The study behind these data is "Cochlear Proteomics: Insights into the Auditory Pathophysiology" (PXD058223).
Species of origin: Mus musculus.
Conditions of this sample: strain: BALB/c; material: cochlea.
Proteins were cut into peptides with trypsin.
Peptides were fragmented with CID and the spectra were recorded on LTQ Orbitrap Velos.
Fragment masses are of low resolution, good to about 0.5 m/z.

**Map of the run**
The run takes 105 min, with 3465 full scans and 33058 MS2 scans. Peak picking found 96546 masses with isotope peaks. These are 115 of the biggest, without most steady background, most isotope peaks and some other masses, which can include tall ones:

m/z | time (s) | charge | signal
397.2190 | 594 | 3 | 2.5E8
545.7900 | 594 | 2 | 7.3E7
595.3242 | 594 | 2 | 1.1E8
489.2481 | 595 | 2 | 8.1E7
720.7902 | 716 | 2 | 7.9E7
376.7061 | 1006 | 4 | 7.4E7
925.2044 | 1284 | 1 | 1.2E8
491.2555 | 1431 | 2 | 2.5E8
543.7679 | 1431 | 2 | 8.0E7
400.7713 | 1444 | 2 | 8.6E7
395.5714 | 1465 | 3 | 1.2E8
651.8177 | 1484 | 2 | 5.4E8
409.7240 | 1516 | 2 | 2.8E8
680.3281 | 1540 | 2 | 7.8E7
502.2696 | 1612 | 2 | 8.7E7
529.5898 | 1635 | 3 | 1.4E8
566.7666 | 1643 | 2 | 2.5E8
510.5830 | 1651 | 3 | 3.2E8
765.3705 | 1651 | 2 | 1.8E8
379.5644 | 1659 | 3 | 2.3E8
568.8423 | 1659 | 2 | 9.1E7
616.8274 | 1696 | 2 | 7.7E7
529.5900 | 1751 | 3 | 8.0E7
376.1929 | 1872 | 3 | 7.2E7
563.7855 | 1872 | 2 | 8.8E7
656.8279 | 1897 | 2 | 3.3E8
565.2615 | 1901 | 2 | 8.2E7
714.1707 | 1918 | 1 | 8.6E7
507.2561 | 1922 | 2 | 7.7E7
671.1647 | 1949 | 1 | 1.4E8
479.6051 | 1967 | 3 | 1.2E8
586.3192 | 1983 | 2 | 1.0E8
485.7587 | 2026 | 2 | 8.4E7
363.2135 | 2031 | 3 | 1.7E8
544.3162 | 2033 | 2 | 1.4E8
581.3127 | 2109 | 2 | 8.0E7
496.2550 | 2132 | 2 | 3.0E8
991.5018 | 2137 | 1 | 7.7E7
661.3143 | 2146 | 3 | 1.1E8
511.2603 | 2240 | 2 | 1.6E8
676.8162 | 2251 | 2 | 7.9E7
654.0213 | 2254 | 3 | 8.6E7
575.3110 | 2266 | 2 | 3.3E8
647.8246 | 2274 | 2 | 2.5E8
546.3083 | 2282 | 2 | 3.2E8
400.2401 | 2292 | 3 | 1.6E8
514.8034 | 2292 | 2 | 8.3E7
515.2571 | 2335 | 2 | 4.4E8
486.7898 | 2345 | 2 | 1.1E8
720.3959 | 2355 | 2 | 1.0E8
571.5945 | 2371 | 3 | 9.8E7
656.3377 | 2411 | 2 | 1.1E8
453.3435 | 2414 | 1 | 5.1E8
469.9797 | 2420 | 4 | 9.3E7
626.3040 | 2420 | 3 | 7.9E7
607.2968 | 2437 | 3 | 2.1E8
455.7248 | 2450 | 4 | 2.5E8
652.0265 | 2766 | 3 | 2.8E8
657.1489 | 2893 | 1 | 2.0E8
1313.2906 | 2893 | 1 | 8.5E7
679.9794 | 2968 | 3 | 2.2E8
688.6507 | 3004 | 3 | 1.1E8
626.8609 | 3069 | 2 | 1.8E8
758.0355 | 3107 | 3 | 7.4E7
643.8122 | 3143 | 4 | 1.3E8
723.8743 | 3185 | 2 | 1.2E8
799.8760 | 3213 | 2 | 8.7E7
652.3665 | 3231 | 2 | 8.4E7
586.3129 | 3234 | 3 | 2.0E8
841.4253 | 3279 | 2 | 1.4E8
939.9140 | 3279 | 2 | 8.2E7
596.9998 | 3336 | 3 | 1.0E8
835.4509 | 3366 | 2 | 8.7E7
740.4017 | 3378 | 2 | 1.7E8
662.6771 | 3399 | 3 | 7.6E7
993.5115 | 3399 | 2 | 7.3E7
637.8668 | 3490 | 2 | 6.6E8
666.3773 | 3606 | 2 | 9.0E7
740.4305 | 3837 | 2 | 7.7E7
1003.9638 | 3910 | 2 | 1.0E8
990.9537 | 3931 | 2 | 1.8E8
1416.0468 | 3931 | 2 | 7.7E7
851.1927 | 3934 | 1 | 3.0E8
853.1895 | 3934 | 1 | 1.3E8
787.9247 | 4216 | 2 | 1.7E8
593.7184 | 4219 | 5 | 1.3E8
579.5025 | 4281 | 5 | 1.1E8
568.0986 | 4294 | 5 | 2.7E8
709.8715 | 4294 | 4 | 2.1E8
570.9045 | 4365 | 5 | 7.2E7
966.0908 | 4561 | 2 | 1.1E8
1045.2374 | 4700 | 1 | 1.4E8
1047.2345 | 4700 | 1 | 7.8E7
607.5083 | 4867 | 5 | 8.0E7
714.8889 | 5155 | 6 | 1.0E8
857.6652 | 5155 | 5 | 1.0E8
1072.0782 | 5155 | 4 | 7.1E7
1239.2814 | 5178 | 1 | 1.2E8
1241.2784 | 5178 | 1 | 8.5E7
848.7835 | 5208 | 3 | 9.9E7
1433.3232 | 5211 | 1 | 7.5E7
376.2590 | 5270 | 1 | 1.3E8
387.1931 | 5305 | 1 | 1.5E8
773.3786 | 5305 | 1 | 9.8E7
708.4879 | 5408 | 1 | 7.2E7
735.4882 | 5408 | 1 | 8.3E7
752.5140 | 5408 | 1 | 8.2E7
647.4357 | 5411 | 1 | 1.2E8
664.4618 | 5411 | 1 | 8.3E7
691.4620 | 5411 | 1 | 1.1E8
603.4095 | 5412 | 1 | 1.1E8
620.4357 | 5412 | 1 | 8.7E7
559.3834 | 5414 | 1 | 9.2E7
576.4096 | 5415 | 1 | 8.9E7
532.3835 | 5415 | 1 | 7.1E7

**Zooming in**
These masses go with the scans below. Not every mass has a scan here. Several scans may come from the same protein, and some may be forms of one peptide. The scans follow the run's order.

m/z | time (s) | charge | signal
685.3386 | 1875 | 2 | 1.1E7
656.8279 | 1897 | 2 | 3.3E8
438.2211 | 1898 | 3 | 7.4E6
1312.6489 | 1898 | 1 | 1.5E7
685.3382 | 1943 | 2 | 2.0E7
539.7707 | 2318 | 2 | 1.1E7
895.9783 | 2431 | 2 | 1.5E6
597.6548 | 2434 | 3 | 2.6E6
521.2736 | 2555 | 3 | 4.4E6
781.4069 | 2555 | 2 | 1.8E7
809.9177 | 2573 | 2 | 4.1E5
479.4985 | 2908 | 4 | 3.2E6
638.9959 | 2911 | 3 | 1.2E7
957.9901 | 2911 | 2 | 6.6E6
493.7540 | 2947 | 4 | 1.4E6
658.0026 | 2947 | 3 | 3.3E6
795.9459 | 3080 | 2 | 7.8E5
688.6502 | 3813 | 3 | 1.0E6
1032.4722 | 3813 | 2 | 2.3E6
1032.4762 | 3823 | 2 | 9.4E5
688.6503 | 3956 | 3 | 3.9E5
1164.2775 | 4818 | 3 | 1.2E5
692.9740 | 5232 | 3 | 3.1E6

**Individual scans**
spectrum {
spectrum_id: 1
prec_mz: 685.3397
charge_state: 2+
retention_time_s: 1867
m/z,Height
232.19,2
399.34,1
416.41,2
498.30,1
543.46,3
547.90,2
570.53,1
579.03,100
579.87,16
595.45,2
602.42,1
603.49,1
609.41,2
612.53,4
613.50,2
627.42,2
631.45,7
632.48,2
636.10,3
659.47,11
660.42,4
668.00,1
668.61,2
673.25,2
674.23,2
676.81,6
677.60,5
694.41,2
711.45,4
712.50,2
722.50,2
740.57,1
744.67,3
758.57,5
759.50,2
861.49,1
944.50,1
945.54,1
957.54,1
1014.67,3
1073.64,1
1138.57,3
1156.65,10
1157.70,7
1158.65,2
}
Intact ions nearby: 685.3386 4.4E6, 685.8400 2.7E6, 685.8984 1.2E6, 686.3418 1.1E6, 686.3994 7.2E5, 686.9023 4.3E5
Putative peptide: VNPDE(+57.02)VGGEALGR 80%; VNPD(+57.02)EVGGEALGR 10%
Fragment assignments (top candidate): {"232.19": "y2", "416.41": "y4", "579.03": "y11²⁺", "595.45": "b5-NH3", "612.53": "b5", "613.50": "b5 isotope", "636.10": "y12²⁺", "659.47": "y7", "660.42": "y7 isotope", "711.45": "b6", "712.50": "b6 isotope", "758.57": "y8", "759.50": "y8 isotope", "1156.65": "y11", "1157.70": "y11 isotope"}

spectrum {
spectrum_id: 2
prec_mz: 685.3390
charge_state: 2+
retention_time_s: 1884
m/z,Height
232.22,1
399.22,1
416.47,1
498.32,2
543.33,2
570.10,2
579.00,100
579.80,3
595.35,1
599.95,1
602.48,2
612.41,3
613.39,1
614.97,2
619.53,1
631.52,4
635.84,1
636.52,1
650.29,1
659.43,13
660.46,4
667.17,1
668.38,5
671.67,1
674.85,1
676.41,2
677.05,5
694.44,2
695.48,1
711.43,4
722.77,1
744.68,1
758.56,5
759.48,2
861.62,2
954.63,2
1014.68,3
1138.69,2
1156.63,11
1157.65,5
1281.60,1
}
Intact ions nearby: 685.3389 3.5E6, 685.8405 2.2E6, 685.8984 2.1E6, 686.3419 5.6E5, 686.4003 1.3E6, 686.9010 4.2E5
Putative peptide: VNPDE(+57.02)VGGEALGR 40%; VNPD(+57.02)EVGGEALGR 35%
Fragment assignments (top candidate): {"232.22": "y2", "579.00": "y11²⁺", "602.48": "y6", "612.41": "b5", "613.39": "b5 isotope", "659.43": "y7", "660.46": "y7 isotope", "694.44": "b6-NH3", "695.48": "b6-NH3 isotope", "711.43": "b6", "758.56": "y8", "759.48": "y8 isotope", "1156.63": "y11", "1157.65": "y11 isotope"}

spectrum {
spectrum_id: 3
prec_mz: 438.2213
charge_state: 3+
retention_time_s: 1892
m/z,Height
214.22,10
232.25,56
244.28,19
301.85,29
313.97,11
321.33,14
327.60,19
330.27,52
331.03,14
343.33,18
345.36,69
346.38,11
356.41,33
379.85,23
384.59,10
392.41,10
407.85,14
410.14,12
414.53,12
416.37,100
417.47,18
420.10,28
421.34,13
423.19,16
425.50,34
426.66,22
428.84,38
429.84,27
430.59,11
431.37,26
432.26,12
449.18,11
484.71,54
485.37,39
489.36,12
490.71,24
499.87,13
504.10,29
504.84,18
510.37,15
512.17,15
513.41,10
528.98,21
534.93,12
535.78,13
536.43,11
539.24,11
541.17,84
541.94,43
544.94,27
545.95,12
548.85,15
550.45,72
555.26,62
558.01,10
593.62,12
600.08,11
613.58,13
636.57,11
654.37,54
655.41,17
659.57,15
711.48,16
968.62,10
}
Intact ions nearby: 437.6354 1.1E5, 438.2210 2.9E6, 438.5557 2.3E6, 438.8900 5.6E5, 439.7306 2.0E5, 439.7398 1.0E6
Putative peptide: VNPDEVGGEALGR 99%
Fragment assignments: {"214.22": "b2", "232.25": "y2", "301.85": "y6²⁺", "330.27": "y7²⁺", "345.36": "y3", "356.41": "b7²⁺", "379.85": "y8²⁺", "416.37": "y4", "417.47": "y4 isotope", "484.71": "b10²⁺", "541.17": "b11²⁺", "550.45": "y11²⁺", "555.26": "b5", "654.37": "b6", "655.41": "b6 isotope", "659.57": "y7", "711.48": "b7", "968.62": "b10"}

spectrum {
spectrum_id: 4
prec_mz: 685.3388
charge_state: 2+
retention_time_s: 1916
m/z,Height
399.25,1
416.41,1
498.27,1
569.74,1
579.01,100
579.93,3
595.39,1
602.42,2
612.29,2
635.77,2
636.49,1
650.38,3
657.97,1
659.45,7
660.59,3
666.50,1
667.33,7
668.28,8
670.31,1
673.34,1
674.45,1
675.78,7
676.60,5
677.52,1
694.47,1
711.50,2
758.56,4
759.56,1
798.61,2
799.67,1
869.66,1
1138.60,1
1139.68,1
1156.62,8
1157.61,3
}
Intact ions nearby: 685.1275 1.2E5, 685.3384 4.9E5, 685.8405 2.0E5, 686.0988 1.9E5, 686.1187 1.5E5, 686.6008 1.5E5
Putative peptide: VNPD(+57.02)EVGGEALGR 45%; VNPDE(+57.02)VGGEALGR 25%
Fragment assignments (top candidate): {"579.01": "y11²⁺", "659.45": "y7", "660.59": "y7 isotope", "711.50": "b6", "758.56": "y8", "759.56": "y8 isotope", "1156.62": "y11", "1157.61": "y11 isotope"}

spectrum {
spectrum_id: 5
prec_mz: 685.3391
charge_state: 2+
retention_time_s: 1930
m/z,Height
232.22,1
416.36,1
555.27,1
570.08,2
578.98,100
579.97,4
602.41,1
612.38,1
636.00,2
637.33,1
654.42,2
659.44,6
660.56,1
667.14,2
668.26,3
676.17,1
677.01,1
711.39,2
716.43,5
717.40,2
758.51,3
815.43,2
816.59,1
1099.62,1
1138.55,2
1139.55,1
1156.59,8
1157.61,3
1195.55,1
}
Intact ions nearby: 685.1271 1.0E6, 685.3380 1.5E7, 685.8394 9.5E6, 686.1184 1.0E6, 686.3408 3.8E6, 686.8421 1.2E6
Relative to scan 3, this peptide measures about 57.02 Da heavier. The peaks in common include scan 3's b5, b6, b7, y2 and y4. Shifted by that mass, divided by the ion's charge: that scan's y7 to 716.43, y11²⁺ to 578.98.
Putative peptide: VNPDEVGGE(+57.02)ALGR 75%
Fragment assignments: {"232.22": "y2", "416.36": "y4", "555.27": "b5", "578.98": "y11²⁺", "602.41": "y5", "636.00": "y12²⁺", "637.33": "b6-NH3", "654.42": "b6", "659.44": "y6", "660.56": "y6 isotope", "711.39": "b7", "716.43": "y7", "717.40": "y7 isotope", "815.43": "y8", "816.59": "y8 isotope", "1156.59": "y11", "1157.61": "y11 isotope"}

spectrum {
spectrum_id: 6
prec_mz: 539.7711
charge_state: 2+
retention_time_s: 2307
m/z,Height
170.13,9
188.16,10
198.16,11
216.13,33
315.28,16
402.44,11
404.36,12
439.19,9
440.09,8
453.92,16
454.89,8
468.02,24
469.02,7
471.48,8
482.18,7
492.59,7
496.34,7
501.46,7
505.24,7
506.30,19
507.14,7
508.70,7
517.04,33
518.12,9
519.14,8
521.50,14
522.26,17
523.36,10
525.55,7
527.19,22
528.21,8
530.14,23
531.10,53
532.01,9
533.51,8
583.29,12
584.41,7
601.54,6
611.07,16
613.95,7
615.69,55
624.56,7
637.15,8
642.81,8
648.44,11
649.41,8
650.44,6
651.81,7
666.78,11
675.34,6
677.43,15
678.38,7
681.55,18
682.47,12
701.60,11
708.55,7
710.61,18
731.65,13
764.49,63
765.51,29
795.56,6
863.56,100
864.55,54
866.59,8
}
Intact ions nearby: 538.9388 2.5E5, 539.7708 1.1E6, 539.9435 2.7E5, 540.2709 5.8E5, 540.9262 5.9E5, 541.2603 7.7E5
Putative peptide: (+57.02)-SAVSC(+57.02)LWAK 55%
Fragment assignments: {"188.16": "a2", "198.16": "b2-H2O", "216.13": "b2", "315.28": "b3", "402.44": "b4", "404.36": "y3", "468.02": "y8²⁺", "531.10": "prec-H2O²⁺", "675.34": "b6", "677.43": "y5", "678.38": "y5 isotope", "764.49": "y6", "765.51": "y6 isotope", "863.56": "y7", "864.55": "y7 isotope"}

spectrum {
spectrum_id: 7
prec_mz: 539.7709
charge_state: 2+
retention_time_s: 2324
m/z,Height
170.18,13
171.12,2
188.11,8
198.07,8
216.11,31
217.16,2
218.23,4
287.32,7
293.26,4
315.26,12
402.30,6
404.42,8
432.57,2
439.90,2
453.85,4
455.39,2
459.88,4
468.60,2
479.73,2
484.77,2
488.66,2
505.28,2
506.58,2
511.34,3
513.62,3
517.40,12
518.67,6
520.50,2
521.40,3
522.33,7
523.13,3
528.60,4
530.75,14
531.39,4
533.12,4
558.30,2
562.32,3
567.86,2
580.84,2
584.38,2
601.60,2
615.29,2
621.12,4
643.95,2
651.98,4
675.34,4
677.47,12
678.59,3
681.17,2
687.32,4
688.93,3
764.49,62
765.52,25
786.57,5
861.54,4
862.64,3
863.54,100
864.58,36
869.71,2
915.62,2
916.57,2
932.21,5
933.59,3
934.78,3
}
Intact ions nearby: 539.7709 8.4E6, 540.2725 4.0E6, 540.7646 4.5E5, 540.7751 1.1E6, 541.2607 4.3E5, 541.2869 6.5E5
Putative peptide: (+57.02)-SAVSC(+57.02)LWAK 80%
Fragment assignments: {"188.11": "a2", "198.07": "b2-H2O", "216.11": "b2", "218.23": "y2", "287.32": "a3", "315.26": "b3", "402.30": "b4", "404.42": "y3", "517.40": "y4", "530.75": "prec-H2O²⁺", "562.32": "b5", "675.34": "b6", "677.47": "y5", "678.59": "y5 isotope", "764.49": "y6", "765.52": "y6 isotope", "861.54": "b7", "862.64": "b7 isotope", "863.54": "y7", "864.58": "y7 isotope", "916.57": "y8-H2O"}

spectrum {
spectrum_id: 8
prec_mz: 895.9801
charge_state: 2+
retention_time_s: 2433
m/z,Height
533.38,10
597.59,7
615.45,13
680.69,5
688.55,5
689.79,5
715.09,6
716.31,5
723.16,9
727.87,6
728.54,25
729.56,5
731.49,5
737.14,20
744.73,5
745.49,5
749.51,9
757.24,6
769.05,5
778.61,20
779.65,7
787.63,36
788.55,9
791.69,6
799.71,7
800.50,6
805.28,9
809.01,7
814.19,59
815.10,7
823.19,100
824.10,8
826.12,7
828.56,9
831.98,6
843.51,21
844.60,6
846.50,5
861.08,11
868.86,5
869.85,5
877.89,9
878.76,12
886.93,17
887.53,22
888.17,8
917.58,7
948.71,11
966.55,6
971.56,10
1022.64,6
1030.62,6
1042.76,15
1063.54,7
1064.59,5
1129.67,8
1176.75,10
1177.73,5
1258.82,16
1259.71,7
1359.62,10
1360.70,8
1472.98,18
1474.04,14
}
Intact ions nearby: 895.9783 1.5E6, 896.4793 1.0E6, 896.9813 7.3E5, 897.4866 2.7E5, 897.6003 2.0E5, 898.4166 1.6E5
Putative peptide: TKAQSVIDKASETLTAQ 99%
Fragment assignments: {"533.38": "y5", "597.59": "b6-H2O", "615.45": "b6", "728.54": "b7", "729.56": "b7 isotope", "731.49": "y7-H2O", "737.14": "b14²⁺ or y14-H2O²⁺", "749.51": "y7", "787.63": "b15²⁺", "814.19": "b16-H2O²⁺", "823.19": "b16²⁺", "843.51": "b8", "844.60": "b8 isotope", "886.93": "prec-H2O²⁺", "948.71": "y9", "971.56": "b9", "1042.76": "b10", "1063.54": "y10", "1064.59": "y10 isotope", "1129.67": "b11", "1176.75": "y11", "1177.73": "y11 isotope", "1258.82": "b12", "1259.71": "b12 isotope", "1472.98": "b14", "1474.04": "b14 isotope"}

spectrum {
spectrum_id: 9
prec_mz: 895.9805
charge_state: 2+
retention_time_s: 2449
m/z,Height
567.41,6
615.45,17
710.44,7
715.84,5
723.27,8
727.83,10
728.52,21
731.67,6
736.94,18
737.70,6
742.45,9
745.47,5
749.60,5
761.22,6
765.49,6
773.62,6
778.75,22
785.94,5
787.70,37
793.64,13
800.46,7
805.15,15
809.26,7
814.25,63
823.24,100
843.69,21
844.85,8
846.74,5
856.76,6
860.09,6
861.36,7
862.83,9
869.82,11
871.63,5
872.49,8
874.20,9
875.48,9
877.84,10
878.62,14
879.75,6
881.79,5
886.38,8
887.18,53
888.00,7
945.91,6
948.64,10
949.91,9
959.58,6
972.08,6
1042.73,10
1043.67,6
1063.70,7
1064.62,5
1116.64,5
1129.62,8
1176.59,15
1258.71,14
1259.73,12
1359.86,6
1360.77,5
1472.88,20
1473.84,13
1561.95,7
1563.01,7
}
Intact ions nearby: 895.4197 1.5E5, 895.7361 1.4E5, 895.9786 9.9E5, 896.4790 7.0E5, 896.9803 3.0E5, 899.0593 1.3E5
Same precursor as scan 8 and at about the same time. Recurring here: that scan's b12, b14, b15²⁺, b16²⁺, y7, y9, y10 and y11.
Putative peptide: TKAQSVIDKASETLTAQ 99%
Fragment assignments: {"615.45": "b6", "710.44": "b7-H2O", "728.52": "b7", "736.94": "b14²⁺ or y14-H2O²⁺", "749.60": "y7", "787.70": "b15²⁺", "814.25": "b16-H2O²⁺", "823.24": "b16²⁺", "843.69": "b8", "844.85": "b8 isotope", "887.18": "prec-H2O²⁺", "948.64": "y9", "1042.73": "b10", "1043.67": "b10 isotope", "1063.70": "y10", "1064.62": "y10 isotope", "1129.62": "b11", "1176.59": "y11", "1258.71": "b12", "1259.73": "b12 isotope", "1359.86": "b13", "1360.77": "b13 isotope", "1472.88": "b14", "1561.95": "y15", "1563.01": "y15 isotope"}

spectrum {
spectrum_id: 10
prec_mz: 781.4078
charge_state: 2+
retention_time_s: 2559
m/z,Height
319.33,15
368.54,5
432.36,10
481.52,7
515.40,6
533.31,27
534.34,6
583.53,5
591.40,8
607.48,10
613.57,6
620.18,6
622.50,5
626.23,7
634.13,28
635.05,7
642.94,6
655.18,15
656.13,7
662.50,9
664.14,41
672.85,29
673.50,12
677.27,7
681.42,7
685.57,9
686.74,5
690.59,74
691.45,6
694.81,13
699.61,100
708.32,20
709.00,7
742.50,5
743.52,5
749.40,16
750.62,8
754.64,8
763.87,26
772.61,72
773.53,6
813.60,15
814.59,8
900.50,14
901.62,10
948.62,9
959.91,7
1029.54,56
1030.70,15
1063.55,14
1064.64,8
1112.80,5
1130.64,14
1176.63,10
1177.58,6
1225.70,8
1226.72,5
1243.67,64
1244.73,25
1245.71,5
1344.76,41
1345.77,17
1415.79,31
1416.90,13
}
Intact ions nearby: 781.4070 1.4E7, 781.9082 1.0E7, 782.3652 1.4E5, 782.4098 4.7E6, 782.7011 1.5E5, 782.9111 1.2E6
Against scan 8, this peptide measures about 229.14 Da lighter. Shared peaks include scan 8's y5, y7, y9, y10 and y11. Shifted by that mass: that scan's b9 to 742.50 (b7 here), b10 to 813.60 (b8 here), b11 to 900.50 (b9 here), b12 to 1029.54 (b10 here), b14 to 1243.67 (b12 here).
Putative peptide: AQSVIDKASETLTAQ 99%
Fragment assignments: {"319.33": "y3", "432.36": "y4", "533.31": "y5", "534.34": "y5 isotope", "622.50": "b12²⁺", "662.50": "y6", "672.85": "b13²⁺ or y13-H2O²⁺", "742.50": "b7", "749.40": "y7", "772.61": "prec-H2O²⁺", "813.60": "b8", "814.59": "b8 isotope", "900.50": "b9", "901.62": "b9 isotope", "948.62": "y9", "1029.54": "b10", "1030.70": "b10 isotope", "1063.55": "y10", "1064.64": "y10 isotope", "1130.64": "b11", "1176.63": "y11", "1177.58": "y11 isotope", "1225.70": "b12-H2O", "1243.67": "b12", "1244.73": "b12 isotope", "1344.76": "b13", "1345.77": "b13 isotope", "1415.79": "b14", "1416.90": "b14 isotope"}

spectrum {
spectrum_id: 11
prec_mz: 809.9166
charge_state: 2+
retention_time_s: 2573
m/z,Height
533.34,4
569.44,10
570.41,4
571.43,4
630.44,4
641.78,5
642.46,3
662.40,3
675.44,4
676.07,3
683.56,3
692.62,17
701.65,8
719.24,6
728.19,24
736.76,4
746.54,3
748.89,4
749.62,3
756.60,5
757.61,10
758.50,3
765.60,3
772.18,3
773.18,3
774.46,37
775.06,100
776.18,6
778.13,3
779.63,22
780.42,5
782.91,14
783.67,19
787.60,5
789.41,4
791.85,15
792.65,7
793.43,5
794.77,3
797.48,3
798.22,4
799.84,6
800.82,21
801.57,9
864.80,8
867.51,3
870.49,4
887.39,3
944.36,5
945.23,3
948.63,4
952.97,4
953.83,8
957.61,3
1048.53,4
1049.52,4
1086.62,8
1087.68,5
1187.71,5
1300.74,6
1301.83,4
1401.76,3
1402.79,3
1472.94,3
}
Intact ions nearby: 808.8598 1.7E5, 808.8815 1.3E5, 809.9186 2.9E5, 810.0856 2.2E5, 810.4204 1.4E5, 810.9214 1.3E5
Putative peptide: AQSVID(+57.02)KASETLTAQ 35%; (+57.02)-AQSVIDKASETLTAQ 30%
Fragment assignments (top candidate): {"533.34": "y5", "662.40": "y6", "692.62": "b13-H2O²⁺", "728.19": "b14-H2O²⁺", "774.46": "y14²⁺", "800.82": "prec-H2O²⁺", "870.49": "b8", "948.63": "y9", "957.61": "b9", "1086.62": "b10", "1087.68": "b10 isotope", "1187.71": "b11", "1300.74": "b12", "1301.83": "b12 isotope", "1472.94": "b14"}

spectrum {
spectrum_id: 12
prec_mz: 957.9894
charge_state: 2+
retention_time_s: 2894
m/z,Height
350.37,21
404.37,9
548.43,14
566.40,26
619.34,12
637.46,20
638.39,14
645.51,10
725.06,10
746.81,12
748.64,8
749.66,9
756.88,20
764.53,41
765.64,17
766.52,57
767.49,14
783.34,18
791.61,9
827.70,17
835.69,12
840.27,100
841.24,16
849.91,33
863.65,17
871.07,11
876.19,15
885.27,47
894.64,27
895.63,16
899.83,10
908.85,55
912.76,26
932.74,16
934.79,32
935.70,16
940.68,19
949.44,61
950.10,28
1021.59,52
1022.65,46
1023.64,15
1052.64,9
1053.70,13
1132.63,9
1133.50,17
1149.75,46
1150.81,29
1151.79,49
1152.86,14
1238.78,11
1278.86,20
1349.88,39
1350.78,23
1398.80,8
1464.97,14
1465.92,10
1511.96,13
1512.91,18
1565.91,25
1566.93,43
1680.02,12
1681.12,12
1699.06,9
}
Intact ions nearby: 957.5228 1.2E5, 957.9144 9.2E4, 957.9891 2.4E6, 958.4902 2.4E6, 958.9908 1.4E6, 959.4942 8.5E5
Putative peptide: VHLTDAEKSAVSC(+57.02)LWAK 99%
Fragment assignments: {"350.37": "b3", "404.37": "y3", "548.43": "b5-H2O", "566.40": "b5", "637.46": "b6", "764.53": "y6", "765.64": "y6 isotope", "766.52": "b7", "767.49": "b7 isotope", "840.27": "y15²⁺", "849.91": "b15²⁺", "863.65": "y7", "885.27": "b16²⁺", "894.64": "b8", "895.63": "b8 isotope", "908.85": "y16²⁺", "934.79": "y8", "935.70": "y8 isotope", "949.44": "prec-H2O²⁺", "1021.59": "y9", "1052.64": "b10", "1149.75": "y10", "1150.81": "y10 isotope", "1151.79": "b11", "1152.86": "b11 isotope", "1238.78": "b12", "1278.86": "y11", "1349.88": "y12", "1350.78": "y12 isotope", "1398.80": "b13", "1464.97": "y13", "1465.92": "y13 isotope", "1511.96": "b14", "1565.91": "y14", "1680.02": "b15-H2O", "1681.12": "b15-H2O isotope"}

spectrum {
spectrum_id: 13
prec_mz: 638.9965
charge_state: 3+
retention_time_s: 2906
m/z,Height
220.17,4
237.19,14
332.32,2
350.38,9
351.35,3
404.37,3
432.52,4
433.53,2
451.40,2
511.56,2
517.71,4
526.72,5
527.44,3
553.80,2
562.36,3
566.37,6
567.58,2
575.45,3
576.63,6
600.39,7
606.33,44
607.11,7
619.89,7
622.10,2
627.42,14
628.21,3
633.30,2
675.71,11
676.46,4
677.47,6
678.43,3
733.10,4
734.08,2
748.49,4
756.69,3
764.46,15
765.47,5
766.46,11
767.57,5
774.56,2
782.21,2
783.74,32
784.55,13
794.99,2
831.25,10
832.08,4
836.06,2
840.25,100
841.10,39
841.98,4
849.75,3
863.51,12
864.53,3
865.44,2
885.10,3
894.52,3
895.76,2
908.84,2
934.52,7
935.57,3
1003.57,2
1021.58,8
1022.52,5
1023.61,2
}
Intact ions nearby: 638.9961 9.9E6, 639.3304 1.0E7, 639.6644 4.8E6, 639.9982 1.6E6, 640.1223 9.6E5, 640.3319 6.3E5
Same neutral mass as scan 12, in a different charge state and at about the same time. Shared peaks include that scan's b8, b16²⁺, y3, y6, y7, y8, y9 and y15²⁺.
Putative peptide: VHLTDAEKSAVSC(+57.02)LWAK 99%
Fragment assignments: {"237.19": "b2", "332.32": "b3-H2O", "350.38": "b3", "351.35": "b3 isotope", "404.37": "y3", "451.40": "b4", "566.37": "b5", "575.45": "y10²⁺", "606.33": "y16³⁺", "619.89": "b12²⁺", "675.71": "y12²⁺", "677.47": "y5", "678.43": "y5 isotope", "733.10": "y13²⁺", "764.46": "y6", "765.47": "y6 isotope", "766.46": "b7", "767.57": "b7 isotope", "783.74": "y14²⁺", "831.25": "y15-H2O²⁺", "840.25": "y15²⁺", "863.51": "y7", "864.53": "y7 isotope", "885.10": "b16²⁺", "894.52": "b8", "934.52": "y8", "935.57": "y8 isotope", "1021.58": "y9", "1022.52": "y9 isotope"}

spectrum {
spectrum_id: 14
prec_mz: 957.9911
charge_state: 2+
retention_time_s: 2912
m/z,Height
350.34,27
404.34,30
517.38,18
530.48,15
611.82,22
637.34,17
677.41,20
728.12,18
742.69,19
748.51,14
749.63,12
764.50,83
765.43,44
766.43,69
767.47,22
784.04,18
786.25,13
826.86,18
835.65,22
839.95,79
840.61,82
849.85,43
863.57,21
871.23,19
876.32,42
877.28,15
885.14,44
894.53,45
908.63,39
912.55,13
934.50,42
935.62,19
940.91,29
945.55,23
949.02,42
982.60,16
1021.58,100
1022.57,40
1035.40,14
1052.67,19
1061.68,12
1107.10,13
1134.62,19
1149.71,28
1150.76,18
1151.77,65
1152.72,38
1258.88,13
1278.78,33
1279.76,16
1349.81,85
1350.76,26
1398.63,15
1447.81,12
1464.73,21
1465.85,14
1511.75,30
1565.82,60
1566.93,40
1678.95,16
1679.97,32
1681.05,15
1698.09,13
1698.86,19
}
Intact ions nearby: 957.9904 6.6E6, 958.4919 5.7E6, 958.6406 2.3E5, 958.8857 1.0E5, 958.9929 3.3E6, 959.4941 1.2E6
The same neutral mass as scan 13, at another charge and at about the same time. The peaks in common include that scan's b16²⁺, y3, y5, y6, y7, y8, y9 and y15²⁺.
Putative peptide: VHLTDAEKSAVSC(+57.02)LWAK 99%
Fragment assignments: {"350.34": "b3", "404.34": "y3", "517.38": "y4", "637.34": "b6", "677.41": "y5", "748.51": "b7-H2O", "764.50": "y6", "765.43": "y6 isotope", "766.43": "b7", "767.47": "b7 isotope", "839.95": "y15²⁺", "863.57": "y7", "885.14": "b16²⁺", "894.53": "b8", "908.63": "y16²⁺", "934.50": "y8", "935.62": "y8 isotope", "949.02": "prec-H2O²⁺", "1021.58": "y9", "1022.57": "y9 isotope", "1052.67": "b10", "1134.62": "b11-NH3", "1149.71": "y10", "1150.76": "y10 isotope", "1151.77": "b11", "1152.72": "b11 isotope", "1278.78": "y11", "1279.76": "y11 isotope", "1349.81": "y12", "1350.76": "y12 isotope", "1398.63": "b13", "1447.81": "y13-NH3", "1464.73": "y13", "1465.85": "y13 isotope", "1511.75": "b14", "1565.82": "y14", "1566.93": "y14 isotope", "1678.95": "y15", "1679.97": "b15-H2O", "1681.05": "b15-H2O isotope"}

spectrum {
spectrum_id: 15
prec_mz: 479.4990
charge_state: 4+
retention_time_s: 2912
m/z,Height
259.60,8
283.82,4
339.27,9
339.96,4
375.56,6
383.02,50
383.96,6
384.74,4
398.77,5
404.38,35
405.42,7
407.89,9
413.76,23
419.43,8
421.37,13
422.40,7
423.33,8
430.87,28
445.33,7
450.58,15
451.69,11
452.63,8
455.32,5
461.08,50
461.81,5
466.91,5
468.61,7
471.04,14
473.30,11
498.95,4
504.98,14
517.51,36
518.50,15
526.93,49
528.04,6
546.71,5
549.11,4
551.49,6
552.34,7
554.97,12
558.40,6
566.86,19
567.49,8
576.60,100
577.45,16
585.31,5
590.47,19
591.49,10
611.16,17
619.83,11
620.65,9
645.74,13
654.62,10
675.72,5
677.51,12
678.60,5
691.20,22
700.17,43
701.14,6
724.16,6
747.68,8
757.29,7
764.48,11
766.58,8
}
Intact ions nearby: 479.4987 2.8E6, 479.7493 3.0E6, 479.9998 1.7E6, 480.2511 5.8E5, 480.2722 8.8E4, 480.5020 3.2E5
Same neutral mass as scan 14, at another charge and at about the same time. The peaks in common include scan 14's b7, y3, y4, y5 and y6.
Putative peptide: VHLTDAEKSAVSC(+57.02)LWAK 98%
Fragment assignments: {"283.82": "b5²⁺", "339.27": "y5²⁺", "383.02": "y6²⁺", "404.38": "y3", "405.42": "y3 isotope", "517.51": "y4", "518.50": "y4 isotope", "526.93": "b10²⁺", "576.60": "b11²⁺", "611.16": "b12-H2O²⁺", "677.51": "y5", "678.60": "y5 isotope", "691.20": "b13-H2O²⁺", "700.17": "b13²⁺", "747.68": "b14-H2O²⁺", "764.48": "y6", "766.58": "b7"}

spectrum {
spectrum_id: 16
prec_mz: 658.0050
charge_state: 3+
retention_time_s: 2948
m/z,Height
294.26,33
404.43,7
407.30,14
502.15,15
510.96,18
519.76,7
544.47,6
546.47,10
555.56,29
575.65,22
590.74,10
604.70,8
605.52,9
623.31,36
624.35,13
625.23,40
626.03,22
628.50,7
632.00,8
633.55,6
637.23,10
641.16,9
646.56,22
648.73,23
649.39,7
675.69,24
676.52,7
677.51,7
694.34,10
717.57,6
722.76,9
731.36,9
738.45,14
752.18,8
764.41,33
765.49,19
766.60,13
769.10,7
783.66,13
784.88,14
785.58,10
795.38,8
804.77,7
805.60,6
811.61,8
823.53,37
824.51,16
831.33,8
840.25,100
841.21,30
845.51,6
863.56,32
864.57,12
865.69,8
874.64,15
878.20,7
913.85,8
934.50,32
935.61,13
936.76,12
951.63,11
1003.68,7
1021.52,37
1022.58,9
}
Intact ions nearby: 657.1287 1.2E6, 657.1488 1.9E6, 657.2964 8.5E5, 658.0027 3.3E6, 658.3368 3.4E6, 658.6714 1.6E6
Against scan 13, this peptide measures about 57.03 Da heavier. The peaks in common include scan 13's y6, y7, y8, y9, y10²⁺, y12²⁺, y14²⁺ and y15²⁺. Shifted by that mass: that scan's b2 to 294.26, b3 to 407.30, b5 to 623.31, b7 to 823.53, b8 to 951.63.
Putative peptide: (+57.02)-VHLTDAEKSAVSC(+57.02)LWAK 60%; VH(+57.02)LTDAEKSAVSC(+57.02)LWAK 30%
Fragment assignments (top candidate): {"294.26": "b2", "407.30": "b3", "519.76": "b9²⁺", "546.47": "b10-H2O²⁺", "555.56": "b10²⁺", "575.65": "y10²⁺", "623.31": "b5", "624.35": "b5 isotope", "648.73": "b12²⁺", "675.69": "y12²⁺", "694.34": "b6", "764.41": "y6", "765.49": "y6 isotope", "783.66": "y14²⁺", "784.88": "b14²⁺", "823.53": "b7", "824.51": "b7 isotope", "840.25": "y15²⁺", "845.51": "y7-H2O", "863.56": "y7", "864.57": "y7 isotope", "878.20": "b15²⁺", "934.50": "y8", "935.61": "y8 isotope", "951.63": "b8", "1021.52": "y9", "1022.58": "y9 isotope"}

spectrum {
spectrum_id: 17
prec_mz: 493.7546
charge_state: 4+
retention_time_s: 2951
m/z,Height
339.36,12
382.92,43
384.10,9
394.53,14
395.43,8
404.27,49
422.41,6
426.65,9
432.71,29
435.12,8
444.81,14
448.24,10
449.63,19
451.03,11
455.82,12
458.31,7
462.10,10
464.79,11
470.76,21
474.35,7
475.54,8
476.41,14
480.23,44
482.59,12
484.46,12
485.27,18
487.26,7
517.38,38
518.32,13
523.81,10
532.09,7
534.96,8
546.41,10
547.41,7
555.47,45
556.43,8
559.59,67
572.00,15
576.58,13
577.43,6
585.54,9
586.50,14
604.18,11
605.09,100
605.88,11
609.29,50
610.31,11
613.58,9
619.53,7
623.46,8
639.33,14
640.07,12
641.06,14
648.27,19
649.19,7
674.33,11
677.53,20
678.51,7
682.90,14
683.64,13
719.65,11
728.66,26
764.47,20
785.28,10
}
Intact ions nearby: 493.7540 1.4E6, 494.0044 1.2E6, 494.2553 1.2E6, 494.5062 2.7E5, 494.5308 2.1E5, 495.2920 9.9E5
Putative peptide: (+57.02)-VHLTDAEKSAVSC(+57.02)LWAK 40%; VH(+57.02)LTDAEKSAVSC(+57.02)LWAK 25%; VHLTD(+57.02)AEKSAVSC(+57.02)LWAK 15%
Fragment assignments (top candidate): {"382.92": "y6²⁺", "404.27": "y3", "476.41": "b8²⁺", "517.38": "y4", "518.32": "y4 isotope", "555.47": "b10²⁺", "605.09": "b11²⁺", "623.46": "b5", "677.53": "y5", "678.51": "y5 isotope", "728.66": "b13²⁺", "764.47": "y6", "785.28": "b14²⁺"}

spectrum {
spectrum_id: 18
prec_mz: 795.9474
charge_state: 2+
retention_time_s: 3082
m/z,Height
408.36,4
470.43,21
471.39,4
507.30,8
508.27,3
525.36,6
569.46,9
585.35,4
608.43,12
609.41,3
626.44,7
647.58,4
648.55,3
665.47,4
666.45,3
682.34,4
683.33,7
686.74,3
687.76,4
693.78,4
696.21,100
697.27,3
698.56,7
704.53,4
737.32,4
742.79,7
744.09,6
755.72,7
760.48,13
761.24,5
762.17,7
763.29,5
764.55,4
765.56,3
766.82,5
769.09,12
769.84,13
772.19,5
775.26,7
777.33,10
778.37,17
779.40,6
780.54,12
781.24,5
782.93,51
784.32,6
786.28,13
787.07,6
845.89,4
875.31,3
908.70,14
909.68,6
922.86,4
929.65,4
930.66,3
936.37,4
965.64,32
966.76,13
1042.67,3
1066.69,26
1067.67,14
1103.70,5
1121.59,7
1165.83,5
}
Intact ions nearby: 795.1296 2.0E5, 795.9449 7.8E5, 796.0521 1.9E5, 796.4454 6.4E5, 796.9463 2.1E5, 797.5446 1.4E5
Putative peptide: EAPQVTGPIEVPVVR 99%
Fragment assignments: {"408.36": "b4-H2O", "470.43": "y4", "471.39": "y4 isotope", "507.30": "b5-H2O", "525.36": "b5", "569.46": "y5", "608.43": "b6-H2O", "626.44": "b6", "665.47": "b7-H2O", "683.33": "b7", "696.21": "y13²⁺", "698.56": "y6", "780.54": "b8", "908.70": "y8", "909.68": "y8 isotope", "965.64": "y9", "966.76": "y9 isotope", "1066.69": "y10", "1067.67": "y10 isotope", "1103.70": "b11-H2O", "1121.59": "b11", "1165.83": "y11"}

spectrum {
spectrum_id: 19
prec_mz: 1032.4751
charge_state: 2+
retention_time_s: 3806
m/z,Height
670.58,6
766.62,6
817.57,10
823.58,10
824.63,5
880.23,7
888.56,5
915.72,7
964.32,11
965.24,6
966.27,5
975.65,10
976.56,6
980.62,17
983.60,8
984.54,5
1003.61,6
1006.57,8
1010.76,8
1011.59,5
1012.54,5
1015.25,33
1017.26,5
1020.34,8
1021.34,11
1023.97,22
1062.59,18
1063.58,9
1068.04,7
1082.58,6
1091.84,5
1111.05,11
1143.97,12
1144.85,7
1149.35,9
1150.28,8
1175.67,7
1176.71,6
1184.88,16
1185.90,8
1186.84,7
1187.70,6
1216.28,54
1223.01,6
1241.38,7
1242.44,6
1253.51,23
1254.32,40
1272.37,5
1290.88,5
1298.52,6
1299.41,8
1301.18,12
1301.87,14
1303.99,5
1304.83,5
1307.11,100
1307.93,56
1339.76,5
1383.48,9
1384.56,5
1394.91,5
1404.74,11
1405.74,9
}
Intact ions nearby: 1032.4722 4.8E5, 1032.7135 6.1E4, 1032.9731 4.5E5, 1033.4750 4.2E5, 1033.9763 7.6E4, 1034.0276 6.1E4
Putative peptide: (+57.02)-YFDSFGDLSSASAIMGNPK 25%; YFDSFGD(+57.02)LSSASAIMGNPK 10%
Fragment assignments (top candidate): {"817.57": "y8", "888.56": "y9", "975.65": "y10", "976.56": "y10 isotope", "1062.59": "y11", "1063.58": "y11 isotope", "1175.67": "y12", "1290.88": "y13"}

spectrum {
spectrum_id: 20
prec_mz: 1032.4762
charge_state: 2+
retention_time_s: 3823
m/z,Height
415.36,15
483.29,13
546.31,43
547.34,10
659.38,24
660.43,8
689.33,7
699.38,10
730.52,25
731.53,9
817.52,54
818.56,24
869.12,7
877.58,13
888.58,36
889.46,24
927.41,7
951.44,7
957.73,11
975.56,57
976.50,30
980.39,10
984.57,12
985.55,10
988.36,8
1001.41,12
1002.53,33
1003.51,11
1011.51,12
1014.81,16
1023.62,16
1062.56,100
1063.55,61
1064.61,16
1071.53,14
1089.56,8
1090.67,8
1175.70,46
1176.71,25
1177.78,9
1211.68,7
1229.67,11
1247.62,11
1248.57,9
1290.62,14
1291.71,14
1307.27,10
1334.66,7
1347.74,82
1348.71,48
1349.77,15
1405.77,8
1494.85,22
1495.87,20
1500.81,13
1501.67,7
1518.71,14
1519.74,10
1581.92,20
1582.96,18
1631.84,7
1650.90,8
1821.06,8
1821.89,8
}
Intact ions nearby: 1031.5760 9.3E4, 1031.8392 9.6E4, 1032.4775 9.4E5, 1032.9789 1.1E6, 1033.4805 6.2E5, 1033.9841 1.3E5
Putative peptide: YFD(+57.02)SFGDLSSASAIMGNPK 70%; (+57.02)-YFDSFGDLSSASAIMGNPK 20%
Fragment assignments (top candidate): {"415.36": "y4", "483.29": "b3", "546.31": "y5", "547.34": "y5 isotope", "659.38": "y6", "660.43": "y6 isotope", "689.33": "a5", "699.38": "b5-H2O", "730.52": "y7", "731.53": "y7 isotope", "817.52": "y8", "818.56": "y8 isotope", "877.58": "y17²⁺", "888.58": "y9", "889.46": "b7", "975.56": "y10", "976.50": "y10 isotope", "984.57": "b8-H2O", "1002.53": "b8", "1003.51": "b8 isotope", "1023.62": "prec-H2O²⁺", "1062.56": "y11", "1063.55": "y11 isotope", "1071.53": "b9-H2O", "1089.56": "b9", "1175.70": "y12", "1176.71": "y12 isotope", "1229.67": "b11-H2O", "1247.62": "b11", "1248.57": "b11 isotope", "1290.62": "y13", "1291.71": "y13 isotope", "1334.66": "b12", "1347.74": "y14", "1348.71": "y14 isotope", "1405.77": "b13", "1494.85": "y15", "1495.87": "y15 isotope", "1500.81": "b14-H2O", "1501.67": "b14-H2O isotope", "1518.71": "b14", "1519.74": "b14 isotope", "1581.92": "y16", "1582.96": "y16 isotope", "1631.84": "b15-H2O", "1821.06": "b17", "1821.89": "b17 isotope"}

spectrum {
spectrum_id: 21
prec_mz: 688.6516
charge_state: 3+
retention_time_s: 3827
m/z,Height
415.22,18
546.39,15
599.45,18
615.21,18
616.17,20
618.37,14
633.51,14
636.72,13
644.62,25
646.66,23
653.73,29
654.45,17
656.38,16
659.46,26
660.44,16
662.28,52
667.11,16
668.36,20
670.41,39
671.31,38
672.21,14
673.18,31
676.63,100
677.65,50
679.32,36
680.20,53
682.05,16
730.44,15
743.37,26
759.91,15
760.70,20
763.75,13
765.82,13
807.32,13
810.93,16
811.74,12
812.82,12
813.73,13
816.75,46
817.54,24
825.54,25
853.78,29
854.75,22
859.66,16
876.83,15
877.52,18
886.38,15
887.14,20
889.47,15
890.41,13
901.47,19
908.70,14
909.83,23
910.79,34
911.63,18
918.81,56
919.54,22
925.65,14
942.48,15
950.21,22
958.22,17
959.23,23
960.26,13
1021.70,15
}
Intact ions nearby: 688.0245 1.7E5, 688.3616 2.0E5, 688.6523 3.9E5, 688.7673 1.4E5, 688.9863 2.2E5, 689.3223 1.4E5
Putative peptide: YFDSFGD(+57.02)LSSASAIMGNPK 15%; (+57.02)-YFDSFGDLSSASAIMGNPK 10%; YFD(+57.02)SFGDLSSASAIMGNPK 10%
Fragment assignments (top candidate): {"415.22": "y4", "546.39": "y5", "659.46": "y6", "730.44": "y7", "759.91": "b14²⁺", "825.54": "b15²⁺", "877.52": "y17²⁺", "889.47": "b7", "910.79": "b17²⁺"}

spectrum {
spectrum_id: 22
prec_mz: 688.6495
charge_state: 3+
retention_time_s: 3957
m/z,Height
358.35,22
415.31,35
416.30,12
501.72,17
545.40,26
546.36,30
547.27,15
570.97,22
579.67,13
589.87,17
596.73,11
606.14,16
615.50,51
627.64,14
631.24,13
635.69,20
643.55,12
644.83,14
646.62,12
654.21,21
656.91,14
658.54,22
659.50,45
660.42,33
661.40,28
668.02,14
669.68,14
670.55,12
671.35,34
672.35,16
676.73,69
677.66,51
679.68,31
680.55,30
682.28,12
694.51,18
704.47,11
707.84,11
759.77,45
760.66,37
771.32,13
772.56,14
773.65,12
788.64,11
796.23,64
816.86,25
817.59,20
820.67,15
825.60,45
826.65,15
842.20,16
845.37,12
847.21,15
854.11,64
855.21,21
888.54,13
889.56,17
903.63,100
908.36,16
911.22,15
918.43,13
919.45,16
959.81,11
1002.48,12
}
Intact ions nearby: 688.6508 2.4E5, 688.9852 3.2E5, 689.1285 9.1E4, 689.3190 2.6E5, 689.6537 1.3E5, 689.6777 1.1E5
Putative peptide: YFDSFGD(+57.02)LSSASAIMGNPK 20%; (+57.02)-YFDSFGDLSSASAIMGNPK 15%; YFD(+57.02)SFGDLSSASAIMGNPK 5%
Fragment assignments (top candidate): {"358.35": "y3", "415.31": "y4", "416.30": "y4 isotope", "545.40": "b9²⁺", "546.36": "y5", "615.50": "b11-H2O²⁺", "659.50": "y6", "668.02": "b12²⁺", "759.77": "b14²⁺", "817.59": "y8", "825.60": "b15²⁺", "854.11": "b16²⁺", "888.54": "y9", "889.56": "b7", "911.22": "b17²⁺", "959.81": "b18²⁺", "1002.48": "b8"}

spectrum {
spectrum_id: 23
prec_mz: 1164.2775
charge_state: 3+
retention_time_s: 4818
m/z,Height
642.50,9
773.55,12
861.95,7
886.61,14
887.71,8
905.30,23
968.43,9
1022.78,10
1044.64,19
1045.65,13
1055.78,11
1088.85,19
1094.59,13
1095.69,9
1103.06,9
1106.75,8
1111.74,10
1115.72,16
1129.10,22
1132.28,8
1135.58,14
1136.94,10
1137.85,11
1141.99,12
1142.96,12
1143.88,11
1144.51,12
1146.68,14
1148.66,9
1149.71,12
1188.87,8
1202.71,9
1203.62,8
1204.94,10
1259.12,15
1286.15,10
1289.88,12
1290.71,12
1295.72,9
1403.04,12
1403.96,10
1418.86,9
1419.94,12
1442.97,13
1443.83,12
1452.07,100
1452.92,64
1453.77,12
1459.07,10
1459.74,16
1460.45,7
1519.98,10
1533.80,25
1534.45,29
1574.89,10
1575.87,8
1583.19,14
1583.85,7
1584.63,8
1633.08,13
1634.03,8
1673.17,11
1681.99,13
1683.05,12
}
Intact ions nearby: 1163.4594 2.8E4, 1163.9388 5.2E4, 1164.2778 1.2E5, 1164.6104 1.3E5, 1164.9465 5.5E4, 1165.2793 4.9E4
Putative peptide: LLVVYPWTQRYFDSFGDLSSASAIMGN(+0.98)PKVK 45%; LLVVYPWTQ(+0.98)RYFDSFGDLSSASAIMGNPKVK 35%; LLVVYPWTQRYFDSFGDLSSASAIMGNPKVK at M+1 10%
Fragment assignments (top candidate): {"861.95": "y17²⁺", "1044.64": "b17²⁺", "1144.51": "b19²⁺", "1290.71": "y13", "1419.94": "b11", "1452.07": "y26²⁺", "1533.80": "y27²⁺", "1583.19": "y28²⁺", "1633.08": "y29²⁺", "1673.17": "b30²⁺", "1681.99": "b13", "1683.05": "b13 isotope"}

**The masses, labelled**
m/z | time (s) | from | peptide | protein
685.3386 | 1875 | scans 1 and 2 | VNPDE(+57.02)VGGEALGR (site uncertain) | Hbb-b2 (or a close relative)
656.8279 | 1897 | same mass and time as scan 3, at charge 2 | VNPDEVGGEALGR | Hbb-b2 (or a close relative)
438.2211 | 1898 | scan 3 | VNPDEVGGEALGR | Hbb-b2 (or a close relative)
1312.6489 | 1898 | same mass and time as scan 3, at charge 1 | VNPDEVGGEALGR | Hbb-b2 (or a close relative)
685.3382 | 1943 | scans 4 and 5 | VNPDEVGGE(+57.02)ALGR (uncertain) | Hbb-b2 (or a close relative), if the peptide is right
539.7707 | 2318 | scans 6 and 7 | (+57.02)-SAVSC(+57.02)LWAK (uncertain) | Hbb-b2 (or a close relative), if the peptide is right
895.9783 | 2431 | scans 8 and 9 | TKAQSVIDKASETLTAQ | a variant or close relative of Apoa1
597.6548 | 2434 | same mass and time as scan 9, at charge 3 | TKAQSVIDKASETLTAQ | a variant or close relative of Apoa1
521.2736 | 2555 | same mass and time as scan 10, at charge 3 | AQSVIDKASETLTAQ | a variant or close relative of Apoa1
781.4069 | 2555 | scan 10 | AQSVIDKASETLTAQ | a variant or close relative of Apoa1
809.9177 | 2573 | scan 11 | AQSVID(+57.02)KASETLTAQ (only a guess) | a variant or close relative of Apoa1, if the peptide is right
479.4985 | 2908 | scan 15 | VHLTDAEKSAVSC(+57.02)LWAK | Hbb-b2 (or a close relative)
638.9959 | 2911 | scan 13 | VHLTDAEKSAVSC(+57.02)LWAK | Hbb-b2 (or a close relative)
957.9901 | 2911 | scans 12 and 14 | VHLTDAEKSAVSC(+57.02)LWAK | Hbb-b2 (or a close relative)
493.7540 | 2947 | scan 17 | (+57.02)-VHLTDAEKSAVSC(+57.02)LWAK (only a guess) | Hbb-b2 (or a close relative), if the peptide is right
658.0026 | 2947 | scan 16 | (+57.02)-VHLTDAEKSAVSC(+57.02)LWAK (site uncertain) | Hbb-b2 (or a close relative)
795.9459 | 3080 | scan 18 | EAPQVTGPIEVPVVR | Crip2
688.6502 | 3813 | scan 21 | YFDSFGD(+57.02)LSSASAIMGNPK (only a guess) | Hbb-b2 (or a close relative), if the peptide is right
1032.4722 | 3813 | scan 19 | (+57.02)-YFDSFGDLSSASAIMGNPK (only a guess) | Hbb-b2 (or a close relative), if the peptide is right
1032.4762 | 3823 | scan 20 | YFD(+57.02)SFGDLSSASAIMGNPK (site uncertain) | Hbb-b2 (or a close relative)
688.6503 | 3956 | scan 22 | YFDSFGD(+57.02)LSSASAIMGNPK (only a guess) | Hbb-b2 (or a close relative), if the peptide is right
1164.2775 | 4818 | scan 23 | LLVVYPWTQRYFDSFGDLSSASAIMGN(+0.98)PKVK (uncertain) | Hbb-b2 (or a close relative)
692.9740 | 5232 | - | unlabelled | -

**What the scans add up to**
- Scans 1, 3, 12, 13, 14, 15, 16, 20 and 23: 4 peptides of Hemoglobin subunit beta-2 (Hbb-b2, P02089). These scans cover residues 2-62 of its 147 residues. Scans 2, 4, 5, 6, 7, 17, 19, 21 and 22 may belong here too.
- Scans 8, 9 and 10: 2 peptides of Apolipoprotein A-I (Apoa1, Q00623) or of its close relatives. Scan 11 may belong here too.